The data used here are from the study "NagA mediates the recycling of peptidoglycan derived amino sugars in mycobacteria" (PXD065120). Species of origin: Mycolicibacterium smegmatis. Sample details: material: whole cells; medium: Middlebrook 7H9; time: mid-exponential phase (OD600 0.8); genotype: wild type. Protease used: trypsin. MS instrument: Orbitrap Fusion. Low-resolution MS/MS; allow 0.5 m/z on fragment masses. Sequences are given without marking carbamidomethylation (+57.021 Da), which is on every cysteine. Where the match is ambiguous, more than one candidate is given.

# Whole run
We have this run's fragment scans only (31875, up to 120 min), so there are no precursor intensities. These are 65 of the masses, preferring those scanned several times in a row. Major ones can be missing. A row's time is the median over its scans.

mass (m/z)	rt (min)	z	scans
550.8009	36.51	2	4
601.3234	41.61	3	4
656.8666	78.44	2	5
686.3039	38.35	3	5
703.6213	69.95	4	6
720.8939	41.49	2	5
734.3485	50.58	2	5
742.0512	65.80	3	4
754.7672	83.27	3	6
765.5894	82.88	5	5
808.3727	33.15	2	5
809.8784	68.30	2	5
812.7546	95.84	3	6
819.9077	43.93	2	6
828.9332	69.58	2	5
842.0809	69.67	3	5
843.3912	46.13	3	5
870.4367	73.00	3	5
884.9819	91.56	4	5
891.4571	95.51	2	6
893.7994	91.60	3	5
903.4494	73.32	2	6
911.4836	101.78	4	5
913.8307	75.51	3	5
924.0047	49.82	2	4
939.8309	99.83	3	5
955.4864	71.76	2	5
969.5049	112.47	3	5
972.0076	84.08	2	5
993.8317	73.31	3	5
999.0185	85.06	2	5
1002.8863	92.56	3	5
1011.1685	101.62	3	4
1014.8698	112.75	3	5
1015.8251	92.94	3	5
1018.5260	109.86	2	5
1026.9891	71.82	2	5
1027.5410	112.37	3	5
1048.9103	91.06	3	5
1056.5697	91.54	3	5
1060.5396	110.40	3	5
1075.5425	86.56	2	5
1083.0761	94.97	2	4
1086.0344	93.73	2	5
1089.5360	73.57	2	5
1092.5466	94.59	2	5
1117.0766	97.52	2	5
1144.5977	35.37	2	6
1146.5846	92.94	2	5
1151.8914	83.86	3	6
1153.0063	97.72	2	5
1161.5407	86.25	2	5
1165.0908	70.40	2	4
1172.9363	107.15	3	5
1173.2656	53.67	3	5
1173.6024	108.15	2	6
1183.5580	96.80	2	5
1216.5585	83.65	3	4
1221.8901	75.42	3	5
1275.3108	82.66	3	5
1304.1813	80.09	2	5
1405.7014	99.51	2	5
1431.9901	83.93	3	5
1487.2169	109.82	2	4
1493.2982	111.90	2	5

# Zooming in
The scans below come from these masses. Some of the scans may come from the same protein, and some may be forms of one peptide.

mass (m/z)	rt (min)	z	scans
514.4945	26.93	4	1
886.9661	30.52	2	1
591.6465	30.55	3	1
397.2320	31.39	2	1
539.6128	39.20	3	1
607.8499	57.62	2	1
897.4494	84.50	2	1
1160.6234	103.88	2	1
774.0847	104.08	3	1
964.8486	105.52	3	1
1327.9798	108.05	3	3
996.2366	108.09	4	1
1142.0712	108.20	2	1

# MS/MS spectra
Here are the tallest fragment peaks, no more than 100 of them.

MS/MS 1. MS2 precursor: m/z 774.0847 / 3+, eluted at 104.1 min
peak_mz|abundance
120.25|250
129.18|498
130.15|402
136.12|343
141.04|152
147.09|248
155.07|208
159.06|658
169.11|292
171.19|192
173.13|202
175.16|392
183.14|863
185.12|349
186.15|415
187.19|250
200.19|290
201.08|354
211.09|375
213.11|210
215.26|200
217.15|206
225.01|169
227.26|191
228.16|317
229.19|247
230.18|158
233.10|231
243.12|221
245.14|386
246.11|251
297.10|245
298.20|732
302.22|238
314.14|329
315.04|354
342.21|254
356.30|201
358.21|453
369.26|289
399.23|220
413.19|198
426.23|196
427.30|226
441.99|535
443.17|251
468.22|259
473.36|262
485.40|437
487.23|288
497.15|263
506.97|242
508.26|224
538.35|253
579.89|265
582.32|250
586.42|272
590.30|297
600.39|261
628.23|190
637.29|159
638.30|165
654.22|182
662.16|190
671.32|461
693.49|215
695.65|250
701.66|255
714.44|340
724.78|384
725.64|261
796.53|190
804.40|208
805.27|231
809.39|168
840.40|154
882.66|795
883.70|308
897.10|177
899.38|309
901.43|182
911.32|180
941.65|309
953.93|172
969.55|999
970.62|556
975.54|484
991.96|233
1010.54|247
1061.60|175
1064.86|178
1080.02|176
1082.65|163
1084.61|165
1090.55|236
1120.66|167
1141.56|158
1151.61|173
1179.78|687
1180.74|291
ID: ANEAGVELDELPISPAQVAAVVK - 0.99
Fragment assignments: 147.09 -> y1, 173.13 -> y3^2, 487.23 -> y5, 586.42 -> y6, 714.44 -> y7, 882.66 -> y9, 441.99 -> y9^2, 969.55 -> y10, 485.40 -> y10^2, 1082.65 -> y11, 1179.78 -> y12, 590.30 -> y12^2, 186.15 -> b2, 315.04 -> b3, 671.32 -> b7, 899.38 -> b9, 1141.56 -> b11, 804.40 -> b16^2, 129.18 -> y1-18, 228.16 -> y2-18, 399.23 -> y4-17, 169.11 -> b2-17, 297.10 -> b3-18, 426.23 -> b5-17, 883.70 -> y9 13C, 970.62 -> y10 13C, 1180.74 -> y12 13C

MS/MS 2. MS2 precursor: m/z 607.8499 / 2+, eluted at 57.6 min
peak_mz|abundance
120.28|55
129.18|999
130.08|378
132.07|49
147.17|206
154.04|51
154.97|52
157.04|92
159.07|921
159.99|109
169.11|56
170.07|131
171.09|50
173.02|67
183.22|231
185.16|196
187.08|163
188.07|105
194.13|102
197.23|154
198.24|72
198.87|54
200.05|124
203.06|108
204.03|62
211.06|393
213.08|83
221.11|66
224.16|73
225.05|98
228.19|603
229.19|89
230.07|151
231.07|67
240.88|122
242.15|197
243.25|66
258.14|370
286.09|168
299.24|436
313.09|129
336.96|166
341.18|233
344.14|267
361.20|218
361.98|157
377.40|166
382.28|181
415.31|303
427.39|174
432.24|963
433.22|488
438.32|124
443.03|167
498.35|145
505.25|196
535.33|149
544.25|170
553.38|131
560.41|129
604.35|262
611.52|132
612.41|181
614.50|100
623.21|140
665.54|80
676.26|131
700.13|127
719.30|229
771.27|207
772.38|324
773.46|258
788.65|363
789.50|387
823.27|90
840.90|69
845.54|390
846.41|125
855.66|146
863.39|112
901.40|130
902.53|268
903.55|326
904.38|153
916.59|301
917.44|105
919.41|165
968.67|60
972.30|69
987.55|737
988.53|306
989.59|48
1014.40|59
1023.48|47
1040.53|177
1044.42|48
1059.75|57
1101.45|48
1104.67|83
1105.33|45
ID: VQAAGAIVGAVMK - 0.99
Fragment assignments: 147.17 -> y1, 377.40 -> y3, 505.25 -> y5, 604.35 -> y6, 788.65 -> y8, 845.54 -> y9, 916.59 -> y10, 987.55 -> y11, 228.19 -> b2, 299.24 -> b3, 427.39 -> b5, 498.35 -> b6, 611.52 -> b7, 129.18 -> y1-18, 211.06 -> b2-17, 846.41 -> y9 13C, 917.44 -> y10 13C, 988.53 -> y11 13C

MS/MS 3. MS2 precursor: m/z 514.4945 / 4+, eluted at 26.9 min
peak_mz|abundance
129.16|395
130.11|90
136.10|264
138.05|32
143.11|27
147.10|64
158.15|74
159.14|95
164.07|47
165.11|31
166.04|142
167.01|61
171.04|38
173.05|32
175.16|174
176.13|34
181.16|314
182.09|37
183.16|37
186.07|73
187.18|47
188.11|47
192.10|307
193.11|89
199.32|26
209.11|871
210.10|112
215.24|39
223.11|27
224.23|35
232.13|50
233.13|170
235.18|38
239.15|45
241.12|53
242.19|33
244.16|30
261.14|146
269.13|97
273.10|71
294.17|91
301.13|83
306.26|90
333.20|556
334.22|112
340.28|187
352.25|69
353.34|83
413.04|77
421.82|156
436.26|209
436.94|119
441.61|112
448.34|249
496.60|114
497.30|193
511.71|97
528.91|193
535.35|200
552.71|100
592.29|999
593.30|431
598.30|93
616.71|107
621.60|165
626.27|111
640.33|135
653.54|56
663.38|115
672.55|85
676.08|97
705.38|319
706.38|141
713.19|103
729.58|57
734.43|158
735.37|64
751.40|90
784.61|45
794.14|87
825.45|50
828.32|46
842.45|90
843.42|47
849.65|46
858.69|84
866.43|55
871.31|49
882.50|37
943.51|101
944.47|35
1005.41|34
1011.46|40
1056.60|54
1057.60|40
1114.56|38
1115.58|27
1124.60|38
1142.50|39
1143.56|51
ID: AHMEEDTGKLTHLGSDTGR - 0.99
Fragment assignments: 175.16 -> y1, 232.13 -> y2, 333.20 -> y3, 448.34 -> y4, 535.35 -> y5, 592.29 -> y6, 705.38 -> y7, 842.45 -> y8, 421.82 -> y8^2, 943.51 -> y9, 1056.60 -> y10, 528.91 -> y10^2, 621.60 -> y12^2, 729.58 -> y14^2, 794.14 -> y15^2, 858.69 -> y16^2, 209.11 -> b2, 340.28 -> b3, 235.18 -> b4^2, 598.30 -> b5, 713.19 -> b6, 871.31 -> b8, 436.26 -> b8^2, 676.08 -> b12^2, 825.45 -> y8-17, 181.16 -> a2, 593.30 -> y6 13C, 706.38 -> y7 13C, 843.42 -> y8 13C, 944.47 -> y9 13C, 1057.60 -> y10 13C

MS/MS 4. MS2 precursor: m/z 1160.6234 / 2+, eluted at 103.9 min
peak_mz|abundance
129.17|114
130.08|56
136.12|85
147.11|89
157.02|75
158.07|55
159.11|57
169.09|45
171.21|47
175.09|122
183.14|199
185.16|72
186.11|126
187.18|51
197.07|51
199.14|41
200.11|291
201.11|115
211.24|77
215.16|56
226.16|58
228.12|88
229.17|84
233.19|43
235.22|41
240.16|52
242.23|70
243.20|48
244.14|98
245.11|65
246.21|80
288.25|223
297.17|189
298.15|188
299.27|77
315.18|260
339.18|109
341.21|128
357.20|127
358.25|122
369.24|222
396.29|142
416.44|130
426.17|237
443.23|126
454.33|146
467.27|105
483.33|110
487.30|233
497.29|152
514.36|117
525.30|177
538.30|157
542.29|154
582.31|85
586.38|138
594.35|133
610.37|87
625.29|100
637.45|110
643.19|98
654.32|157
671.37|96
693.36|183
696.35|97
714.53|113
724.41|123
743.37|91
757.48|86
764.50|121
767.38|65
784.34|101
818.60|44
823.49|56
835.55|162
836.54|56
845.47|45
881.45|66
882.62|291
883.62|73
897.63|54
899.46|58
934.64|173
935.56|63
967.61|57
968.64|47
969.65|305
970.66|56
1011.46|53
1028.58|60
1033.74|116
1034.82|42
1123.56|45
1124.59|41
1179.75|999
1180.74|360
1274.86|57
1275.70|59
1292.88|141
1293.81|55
Same neutral mass as scan 1, at another charge and at about the same time. Recurring here: scan 1's b9, y1, y5, y6, y7, y9, y10 and y12.
ID: ANEAGVELDELPISPAQVAAVVK - 0.99
Fragment assignments: 147.11 -> y1, 246.21 -> y2, 416.44 -> y4, 487.30 -> y5, 586.38 -> y6, 714.53 -> y7, 882.62 -> y9, 969.65 -> y10, 1179.75 -> y12, 1292.88 -> y13, 186.11 -> b2, 315.18 -> b3, 443.23 -> b5, 542.29 -> b6, 671.37 -> b7, 784.34 -> b8, 899.46 -> b9, 1028.58 -> b10, 129.17 -> y1-18, 228.12 -> y2-18, 1274.86 -> y13-18, 169.09 -> b2-17, 297.17 -> b3-18, 369.24 -> b4-17, 426.17 -> b5-17, 525.30 -> b6-17, 654.32 -> b7-17, 767.38 -> b8-17, 881.45 -> b9-18, 1011.46 -> b10-17, 1123.56 -> b11-18, 514.36 -> a6, 883.62 -> y9 13C, 970.66 -> y10 13C, 1180.74 -> y12 13C, 1293.81 -> y13 13C

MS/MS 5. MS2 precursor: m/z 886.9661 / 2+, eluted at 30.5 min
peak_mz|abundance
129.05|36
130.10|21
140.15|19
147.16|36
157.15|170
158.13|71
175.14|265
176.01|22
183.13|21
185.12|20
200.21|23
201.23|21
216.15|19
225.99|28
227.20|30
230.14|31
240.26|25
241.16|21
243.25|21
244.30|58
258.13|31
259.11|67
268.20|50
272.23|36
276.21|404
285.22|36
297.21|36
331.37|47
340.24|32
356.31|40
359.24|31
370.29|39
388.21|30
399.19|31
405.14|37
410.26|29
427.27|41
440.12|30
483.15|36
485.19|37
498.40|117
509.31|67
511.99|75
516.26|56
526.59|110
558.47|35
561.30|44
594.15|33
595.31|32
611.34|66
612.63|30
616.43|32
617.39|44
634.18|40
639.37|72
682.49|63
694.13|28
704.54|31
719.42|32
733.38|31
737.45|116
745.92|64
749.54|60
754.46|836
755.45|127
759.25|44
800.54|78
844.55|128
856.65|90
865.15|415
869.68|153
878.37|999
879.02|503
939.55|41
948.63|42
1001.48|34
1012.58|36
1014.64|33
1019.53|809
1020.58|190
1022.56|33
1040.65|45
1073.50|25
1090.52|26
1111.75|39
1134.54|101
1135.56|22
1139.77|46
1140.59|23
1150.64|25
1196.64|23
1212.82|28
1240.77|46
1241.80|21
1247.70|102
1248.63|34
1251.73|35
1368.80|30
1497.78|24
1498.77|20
ID: RQAAVLDAGGTVTQETR - 0.99
Fragment assignments: 175.14 -> y1, 276.21 -> y2, 405.14 -> y3, 733.38 -> y6, 1019.53 -> y10, 1134.54 -> y11, 1247.70 -> y12, 285.22 -> b2, 356.31 -> b3, 427.27 -> b4, 639.37 -> b6, 754.46 -> b7, 939.55 -> b10, 1040.65 -> b11, 1139.77 -> b12, 1240.77 -> b13, 1368.80 -> b14, 1497.78 -> b15, 157.15 -> y1-18, 388.21 -> y3-17, 516.26 -> y4-17, 616.43 -> y5-18, 617.39 -> y5-17, 1001.48 -> y10-18, 268.20 -> b2-17, 410.26 -> b4-17, 509.31 -> b5-17, 737.45 -> b7-17, 1022.56 -> b11-18, 129.05 -> a1, 399.19 -> a4, 498.40 -> a5, 611.34 -> a6, 1012.58 -> a11, 878.37 -> precursor-18^2, 755.45 -> b7 13C, 1020.58 -> y10 13C, 1135.56 -> y11 13C, 1140.59 -> b12 13C, 1241.80 -> b13 13C, 1248.63 -> y12 13C, 1498.77 -> b15 13C

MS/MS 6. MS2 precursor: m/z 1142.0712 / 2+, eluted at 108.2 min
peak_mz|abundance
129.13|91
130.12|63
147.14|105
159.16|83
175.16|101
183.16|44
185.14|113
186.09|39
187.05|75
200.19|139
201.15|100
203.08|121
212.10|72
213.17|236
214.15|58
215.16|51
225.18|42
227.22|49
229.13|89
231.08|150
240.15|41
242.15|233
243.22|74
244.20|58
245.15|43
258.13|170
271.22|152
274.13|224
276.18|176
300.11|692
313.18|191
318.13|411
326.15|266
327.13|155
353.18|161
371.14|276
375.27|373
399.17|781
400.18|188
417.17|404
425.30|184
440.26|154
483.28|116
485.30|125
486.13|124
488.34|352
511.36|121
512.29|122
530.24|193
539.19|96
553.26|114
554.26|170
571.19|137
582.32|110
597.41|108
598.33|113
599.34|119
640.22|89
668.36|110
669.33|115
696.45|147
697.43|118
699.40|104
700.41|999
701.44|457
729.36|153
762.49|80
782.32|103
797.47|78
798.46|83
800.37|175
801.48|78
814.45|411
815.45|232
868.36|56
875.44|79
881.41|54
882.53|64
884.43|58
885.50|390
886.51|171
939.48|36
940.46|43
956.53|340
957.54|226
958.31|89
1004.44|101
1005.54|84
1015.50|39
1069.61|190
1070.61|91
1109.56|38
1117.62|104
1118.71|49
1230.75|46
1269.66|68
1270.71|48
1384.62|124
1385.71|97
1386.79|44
ID: DDSVIQAAVDEALAANPDIVEK - 0.99
Fragment assignments: 147.14 -> y1, 276.18 -> y2, 375.27 -> y3, 488.34 -> y4, 700.41 -> y6, 814.45 -> y7, 885.50 -> y8, 956.53 -> y9, 1069.61 -> y10, 1269.66 -> y12, 1384.62 -> y13, 231.08 -> b2, 318.13 -> b3, 417.17 -> b4, 530.24 -> b5, 729.36 -> b7, 800.37 -> b8, 129.13 -> y1-18, 258.13 -> y2-18, 797.47 -> y7-17, 939.48 -> y9-17, 213.17 -> b2-18, 300.11 -> b3-18, 399.17 -> b4-18, 512.29 -> b5-18, 640.22 -> b6-18, 782.32 -> b8-18, 881.41 -> b9-18, 882.53 -> b9-17, 203.08 -> a2, 400.18 -> b4-18 13C, 701.44 -> y6 13C, 801.48 -> b8 13C, 815.45 -> y7 13C, 886.51 -> y8 13C, 957.54 -> y9 13C, 1070.61 -> y10 13C, 1270.71 -> y12 13C, 1385.71 -> y13 13C

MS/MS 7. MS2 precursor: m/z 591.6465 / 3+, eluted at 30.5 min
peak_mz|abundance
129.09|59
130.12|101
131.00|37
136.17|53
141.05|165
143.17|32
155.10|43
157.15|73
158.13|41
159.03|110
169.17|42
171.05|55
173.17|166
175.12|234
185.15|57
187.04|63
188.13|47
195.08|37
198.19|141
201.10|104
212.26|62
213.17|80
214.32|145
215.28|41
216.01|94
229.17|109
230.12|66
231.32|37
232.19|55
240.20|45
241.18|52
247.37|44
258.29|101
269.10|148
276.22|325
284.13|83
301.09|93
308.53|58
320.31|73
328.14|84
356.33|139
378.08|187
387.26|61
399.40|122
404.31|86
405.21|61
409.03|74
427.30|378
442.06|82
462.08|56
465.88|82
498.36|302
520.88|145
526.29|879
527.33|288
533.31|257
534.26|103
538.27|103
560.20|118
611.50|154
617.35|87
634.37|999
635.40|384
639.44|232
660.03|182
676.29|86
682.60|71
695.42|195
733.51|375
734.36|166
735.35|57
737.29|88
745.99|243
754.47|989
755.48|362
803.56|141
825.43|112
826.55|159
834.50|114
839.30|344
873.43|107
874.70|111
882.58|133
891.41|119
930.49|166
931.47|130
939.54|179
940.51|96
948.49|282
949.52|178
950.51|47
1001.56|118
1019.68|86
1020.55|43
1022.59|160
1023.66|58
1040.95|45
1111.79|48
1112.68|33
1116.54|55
Same neutral mass as scan 5, at another charge and at about the same time. Shared peaks include that scan's b4, b6, b7, b10, y1, y2, y6 and y10.
ID: RQAAVLDAGGTVTQETR - 0.99
Fragment assignments: 175.12 -> y1, 276.22 -> y2, 533.31 -> y4, 634.37 -> y5, 733.51 -> y6, 834.50 -> y7, 891.41 -> y8, 948.49 -> y9, 1019.68 -> y10, 143.17 -> b2^2, 356.33 -> b3, 427.30 -> b4, 214.32 -> b4^2, 526.29 -> b5, 639.44 -> b6, 320.31 -> b6^2, 754.47 -> b7, 825.43 -> b8, 882.58 -> b9, 442.06 -> b9^2, 939.54 -> b10, 520.88 -> b11^2, 157.15 -> y1-18, 387.26 -> y3-18, 617.35 -> y5-17, 1001.56 -> y10-18, 1116.54 -> y11-18, 404.31 -> b8-18^2, 1022.59 -> b11-18, 129.09 -> a1, 498.36 -> a5, 527.33 -> b5 13C, 534.26 -> y4 13C, 635.40 -> y5 13C, 734.36 -> y6 13C, 755.48 -> b7 13C, 940.51 -> b10 13C, 949.52 -> y9 13C, 1020.55 -> y10 13C, 1023.66 -> b11-18 13C

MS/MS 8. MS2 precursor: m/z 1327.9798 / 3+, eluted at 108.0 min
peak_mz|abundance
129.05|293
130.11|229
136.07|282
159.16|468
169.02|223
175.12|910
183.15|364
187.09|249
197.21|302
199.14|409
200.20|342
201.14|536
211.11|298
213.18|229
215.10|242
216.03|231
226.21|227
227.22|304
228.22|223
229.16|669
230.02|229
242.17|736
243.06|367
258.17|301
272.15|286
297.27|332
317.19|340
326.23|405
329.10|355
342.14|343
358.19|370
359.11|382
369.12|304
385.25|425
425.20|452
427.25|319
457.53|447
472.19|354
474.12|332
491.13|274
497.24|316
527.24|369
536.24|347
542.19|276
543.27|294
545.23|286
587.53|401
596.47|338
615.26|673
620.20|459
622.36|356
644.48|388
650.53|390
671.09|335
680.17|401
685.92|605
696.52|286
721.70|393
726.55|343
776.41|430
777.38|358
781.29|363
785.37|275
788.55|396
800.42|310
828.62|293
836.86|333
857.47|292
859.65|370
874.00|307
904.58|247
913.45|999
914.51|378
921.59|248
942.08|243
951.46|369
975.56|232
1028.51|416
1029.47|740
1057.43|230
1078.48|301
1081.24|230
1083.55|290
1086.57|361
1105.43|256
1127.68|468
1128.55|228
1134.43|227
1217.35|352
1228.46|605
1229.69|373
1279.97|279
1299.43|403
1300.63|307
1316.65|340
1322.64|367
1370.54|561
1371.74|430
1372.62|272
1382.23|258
ID: IQDDWGVSDEVMRDLVNAGAVELVAATVDHGVSSEAAR - 0.90
Fragment assignments: 175.12 -> y1, 317.19 -> y3, 620.20 -> y6, 776.41 -> y8, 913.45 -> y9, 1028.51 -> y10, 1127.68 -> y11, 1228.46 -> y12, 1299.43 -> y13, 1370.54 -> y14, 242.17 -> b2, 472.19 -> b4, 1086.57 -> b20^2, 329.10 -> a3, 159.16 -> Imm-W, 914.51 -> y9 13C, 1128.55 -> y11 13C, 1300.63 -> y13 13C, 1371.74 -> y14 13C

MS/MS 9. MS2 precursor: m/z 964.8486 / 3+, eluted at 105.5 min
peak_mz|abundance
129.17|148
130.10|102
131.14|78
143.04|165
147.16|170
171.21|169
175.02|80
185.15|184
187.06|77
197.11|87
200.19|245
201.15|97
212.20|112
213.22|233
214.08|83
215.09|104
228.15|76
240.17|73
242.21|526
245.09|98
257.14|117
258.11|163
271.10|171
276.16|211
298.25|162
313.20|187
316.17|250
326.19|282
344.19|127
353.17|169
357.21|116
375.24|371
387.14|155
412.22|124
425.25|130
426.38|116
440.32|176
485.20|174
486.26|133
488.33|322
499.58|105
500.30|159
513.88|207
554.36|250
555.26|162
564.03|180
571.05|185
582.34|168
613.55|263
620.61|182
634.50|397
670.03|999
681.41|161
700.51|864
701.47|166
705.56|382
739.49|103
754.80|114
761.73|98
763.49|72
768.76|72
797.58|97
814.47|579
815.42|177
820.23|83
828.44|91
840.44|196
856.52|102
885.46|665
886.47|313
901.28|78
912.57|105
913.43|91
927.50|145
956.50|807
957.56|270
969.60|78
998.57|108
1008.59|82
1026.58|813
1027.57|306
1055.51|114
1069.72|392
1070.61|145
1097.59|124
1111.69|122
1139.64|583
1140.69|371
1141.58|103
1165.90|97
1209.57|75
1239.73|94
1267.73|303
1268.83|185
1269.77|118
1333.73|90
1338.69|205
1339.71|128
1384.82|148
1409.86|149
Compared with scan 6, this peptide measures about 609.40 Da heavier. Recurring here: scan 6's y3, y4, y6, y7, y8, y9, y10 and y13. Shifted by that mass: scan 6's b2 to 840.44 (b8 here), b3 to 927.50 (b9 here), b4 to 1026.58 (b10 here), b5 to 1139.64 (b11 here), b7 to 1338.69 (b13 here).
ID: GLALVRDDSVIQAAVDEALAANPDIVEK - 0.99
Fragment assignments: 147.16 -> y1, 276.16 -> y2, 375.24 -> y3, 488.33 -> y4, 700.51 -> y6, 814.47 -> y7, 885.46 -> y8, 956.50 -> y9, 1069.72 -> y10, 1140.69 -> y11, 1384.82 -> y13, 171.21 -> b2, 242.21 -> b3, 228.15 -> b5^2, 840.44 -> b8, 927.50 -> b9, 1026.58 -> b10, 513.88 -> b10^2, 1139.64 -> b11, 1267.73 -> b12, 634.50 -> b12^2, 1338.69 -> b13, 670.03 -> b13^2, 1409.86 -> b14, 705.56 -> b14^2, 912.57 -> b18^2, 129.17 -> y1-18, 357.21 -> y3-18, 1008.59 -> b10-18, 998.57 -> a10, 1111.69 -> a11, 1239.73 -> a12, 701.47 -> y6 13C, 815.42 -> y7 13C, 886.47 -> y8 13C, 957.56 -> y9 13C, 1027.57 -> b10 13C, 1070.61 -> y10 13C, 1141.58 -> y11 13C, 1268.83 -> b12 13C, 1339.71 -> b13 13C

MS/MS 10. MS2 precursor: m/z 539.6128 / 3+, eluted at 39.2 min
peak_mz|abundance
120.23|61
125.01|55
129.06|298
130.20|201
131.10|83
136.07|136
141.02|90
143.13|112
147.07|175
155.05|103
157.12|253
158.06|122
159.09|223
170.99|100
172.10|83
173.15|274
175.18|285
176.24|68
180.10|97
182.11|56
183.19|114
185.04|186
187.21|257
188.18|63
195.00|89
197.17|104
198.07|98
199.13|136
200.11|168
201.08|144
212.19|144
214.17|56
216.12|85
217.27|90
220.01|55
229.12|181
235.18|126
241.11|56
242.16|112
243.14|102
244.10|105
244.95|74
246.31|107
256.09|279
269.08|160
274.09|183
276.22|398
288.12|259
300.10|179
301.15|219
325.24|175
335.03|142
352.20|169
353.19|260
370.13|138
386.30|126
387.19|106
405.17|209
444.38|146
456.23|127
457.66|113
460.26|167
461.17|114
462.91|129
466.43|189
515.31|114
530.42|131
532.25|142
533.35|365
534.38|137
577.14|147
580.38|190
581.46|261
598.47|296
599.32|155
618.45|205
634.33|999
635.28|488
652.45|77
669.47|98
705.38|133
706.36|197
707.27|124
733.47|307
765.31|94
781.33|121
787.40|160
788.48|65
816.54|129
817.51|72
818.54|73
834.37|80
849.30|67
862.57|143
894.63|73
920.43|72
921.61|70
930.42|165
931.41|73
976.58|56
Relative to scan 5, this peptide measures about 156.10 Da lighter. The peaks in common include scan 5's y1, y2, y3 and y6. Shifted by that mass: that scan's b3 to 200.11 (b2 here).
ID: QAAVLDAGGTVTQETR - 0.99
Fragment assignments: 175.18 -> y1, 276.22 -> y2, 405.17 -> y3, 533.35 -> y4, 634.33 -> y5, 733.47 -> y6, 200.11 -> b2, 669.47 -> b7, 157.12 -> y1-18, 515.31 -> y4-18, 182.11 -> b2-18, 352.20 -> b4-18, 353.19 -> b4-17, 580.38 -> b6-18, 652.45 -> b7-17, 534.38 -> y4 13C, 635.28 -> y5 13C

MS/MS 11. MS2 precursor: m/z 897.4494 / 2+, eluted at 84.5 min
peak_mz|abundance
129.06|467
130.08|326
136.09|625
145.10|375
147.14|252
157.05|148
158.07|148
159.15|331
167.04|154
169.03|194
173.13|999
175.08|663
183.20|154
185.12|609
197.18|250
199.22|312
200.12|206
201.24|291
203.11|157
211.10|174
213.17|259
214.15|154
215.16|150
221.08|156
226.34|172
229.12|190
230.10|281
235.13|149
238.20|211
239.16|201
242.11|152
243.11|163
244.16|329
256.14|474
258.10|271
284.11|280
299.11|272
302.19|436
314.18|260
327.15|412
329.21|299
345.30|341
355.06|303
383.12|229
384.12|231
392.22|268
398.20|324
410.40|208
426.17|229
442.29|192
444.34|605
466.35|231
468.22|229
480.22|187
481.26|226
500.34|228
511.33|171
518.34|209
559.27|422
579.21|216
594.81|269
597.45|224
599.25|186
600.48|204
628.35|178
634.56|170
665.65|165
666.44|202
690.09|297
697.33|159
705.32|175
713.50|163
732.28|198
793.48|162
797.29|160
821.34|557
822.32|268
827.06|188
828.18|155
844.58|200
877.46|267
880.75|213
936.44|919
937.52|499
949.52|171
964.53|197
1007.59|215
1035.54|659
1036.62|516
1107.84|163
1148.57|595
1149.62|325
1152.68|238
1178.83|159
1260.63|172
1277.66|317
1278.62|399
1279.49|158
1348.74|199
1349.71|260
ID: TAATTAELVDFDDVVAR - 0.99
Fragment assignments: 175.08 -> y1, 345.30 -> y3, 444.34 -> y4, 559.27 -> y5, 821.34 -> y7, 936.44 -> y8, 1035.54 -> y9, 518.34 -> y9^2, 1148.57 -> y10, 1277.66 -> y11, 1348.74 -> y12, 173.13 -> b2, 244.16 -> b3, 158.07 -> y1-17, 229.12 -> y2-17, 1260.63 -> y11-17, 628.35 -> b7-18, 145.10 -> a2, 327.15 -> b4-18 or y3-18, 822.32 -> y7 13C, 937.52 -> y8 13C, 1036.62 -> y9 13C, 1149.62 -> y10 13C

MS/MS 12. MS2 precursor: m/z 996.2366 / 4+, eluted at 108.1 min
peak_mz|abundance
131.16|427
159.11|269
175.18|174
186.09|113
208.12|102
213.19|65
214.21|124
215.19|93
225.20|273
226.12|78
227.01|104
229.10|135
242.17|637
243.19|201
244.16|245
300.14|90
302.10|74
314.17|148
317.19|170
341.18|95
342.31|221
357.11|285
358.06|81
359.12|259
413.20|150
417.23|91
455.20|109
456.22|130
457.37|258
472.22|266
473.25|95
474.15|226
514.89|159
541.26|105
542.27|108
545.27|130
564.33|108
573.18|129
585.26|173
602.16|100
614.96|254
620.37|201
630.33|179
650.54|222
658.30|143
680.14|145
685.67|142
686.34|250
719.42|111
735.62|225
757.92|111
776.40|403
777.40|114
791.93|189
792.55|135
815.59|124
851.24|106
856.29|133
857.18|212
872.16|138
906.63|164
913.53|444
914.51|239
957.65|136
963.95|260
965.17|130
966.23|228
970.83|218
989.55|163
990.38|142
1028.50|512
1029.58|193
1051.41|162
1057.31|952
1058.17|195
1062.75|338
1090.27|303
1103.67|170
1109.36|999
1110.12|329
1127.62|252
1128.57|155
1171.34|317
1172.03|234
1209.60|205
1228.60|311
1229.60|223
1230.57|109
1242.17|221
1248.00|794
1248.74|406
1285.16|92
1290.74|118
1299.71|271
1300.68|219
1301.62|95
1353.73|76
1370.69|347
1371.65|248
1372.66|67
Same neutral mass as scan 8, in a different charge state and at about the same time. The peaks in common include that scan's y6, y8, y9, y10, y11, y12, y13 and y14.
ID: IQDDWGVSDEVMRDLVNAGAVELVAATVDHGVSSEAAR - 0.99
Fragment assignments: 175.18 -> y1, 317.19 -> y3, 620.37 -> y6, 719.42 -> y7, 776.40 -> y8, 913.53 -> y9, 457.37 -> y9^2, 1028.50 -> y10, 514.89 -> y10^2, 1127.62 -> y11, 1228.60 -> y12, 614.96 -> y12^2, 1299.71 -> y13, 650.54 -> y13^2, 1370.69 -> y14, 791.93 -> y16^2, 1062.75 -> y22^2, 1057.31 -> y31^3, 1090.27 -> y32^3, 1109.36 -> y33^3, 1171.34 -> y34^3, 242.17 -> b2, 357.11 -> b3, 472.22 -> b4, 658.30 -> b5, 300.14 -> y3-17, 1353.73 -> y14-17, 455.20 -> b4-17, 214.21 -> a2, 630.33 -> a5, 1248.00 -> y36^3 or b23-18^2, 159.11 -> Imm-W, 358.06 -> b3 13C, 473.25 -> b4 13C, 777.40 -> y8 13C, 914.51 -> y9 13C, 1029.58 -> y10 13C, 1128.57 -> y11 13C, 1229.60 -> y12 13C, 1300.68 -> y13 13C, 1371.65 -> y14 13C

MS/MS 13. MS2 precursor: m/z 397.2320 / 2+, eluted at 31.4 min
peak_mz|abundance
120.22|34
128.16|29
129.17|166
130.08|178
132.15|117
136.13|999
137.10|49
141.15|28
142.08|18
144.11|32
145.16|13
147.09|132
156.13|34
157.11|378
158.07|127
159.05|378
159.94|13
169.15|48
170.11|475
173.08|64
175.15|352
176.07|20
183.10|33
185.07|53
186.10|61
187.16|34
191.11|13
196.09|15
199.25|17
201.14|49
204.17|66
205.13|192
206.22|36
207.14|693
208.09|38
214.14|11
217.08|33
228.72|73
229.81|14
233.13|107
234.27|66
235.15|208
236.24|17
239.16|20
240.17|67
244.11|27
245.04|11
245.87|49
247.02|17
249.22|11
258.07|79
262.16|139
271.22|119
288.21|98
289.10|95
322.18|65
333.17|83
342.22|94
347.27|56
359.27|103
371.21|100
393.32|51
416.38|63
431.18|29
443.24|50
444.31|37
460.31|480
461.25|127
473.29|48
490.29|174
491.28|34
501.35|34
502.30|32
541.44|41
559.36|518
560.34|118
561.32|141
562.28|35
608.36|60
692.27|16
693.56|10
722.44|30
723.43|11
ID: AYVTALR - 0.99
Fragment assignments: 175.15 -> y1, 288.21 -> y2, 359.27 -> y3, 460.31 -> y4, 559.36 -> y5, 722.44 -> y6, 235.15 -> b2, 157.11 -> y1-18, 342.22 -> y3-17, 443.24 -> y4-17, 541.44 -> y5-18, 217.08 -> b2-18, 207.14 -> a2, 271.22 -> y2-17 or y5-18^2, 136.13 -> Imm-Y, 461.25 -> y4 13C, 560.34 -> y5 13C, 723.43 -> y6 13C

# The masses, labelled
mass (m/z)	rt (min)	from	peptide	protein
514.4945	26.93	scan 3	AHMEEDTGKLTHLGSDTGR	gatB
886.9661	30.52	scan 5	RQAAVLDAGGTVTQETR	gatB
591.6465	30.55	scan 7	RQAAVLDAGGTVTQETR	gatB
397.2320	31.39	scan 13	AYVTALR	gatB
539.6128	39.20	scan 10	QAAVLDAGGTVTQETR	gatB
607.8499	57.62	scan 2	VQAAGAIVGAVMK	gatB
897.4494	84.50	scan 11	TAATTAELVDFDDVVAR	gatB
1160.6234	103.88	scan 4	ANEAGVELDELPISPAQVAAVVK	gatB
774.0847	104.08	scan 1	ANEAGVELDELPISPAQVAAVVK	gatB
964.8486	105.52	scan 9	GLALVRDDSVIQAAVDEALAANPDIVEK	gatB
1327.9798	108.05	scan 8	IQDDWGVSDEVMRDLVNAGAVELVAATVDHGVSSEAAR	gatB
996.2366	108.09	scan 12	IQDDWGVSDEVMRDLVNAGAVELVAATVDHGVSSEAAR	gatB
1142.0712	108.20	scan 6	DDSVIQAAVDEALAANPDIVEK	gatB

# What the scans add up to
- Scans 1, 2, 3, 4, 5, 6, 7, 8, 9, 10, 11, 12 and 13: 10 peptides of Aspartyl/glutamyl-tRNA(Asn/Gln) amidotransferase subunit B (gatB, A0QUX1). These scans cover residues 2-18, 138-156, 195-201, 260-276, 332-369, 380-402, 436-463 and 469-481 of its 503 residues.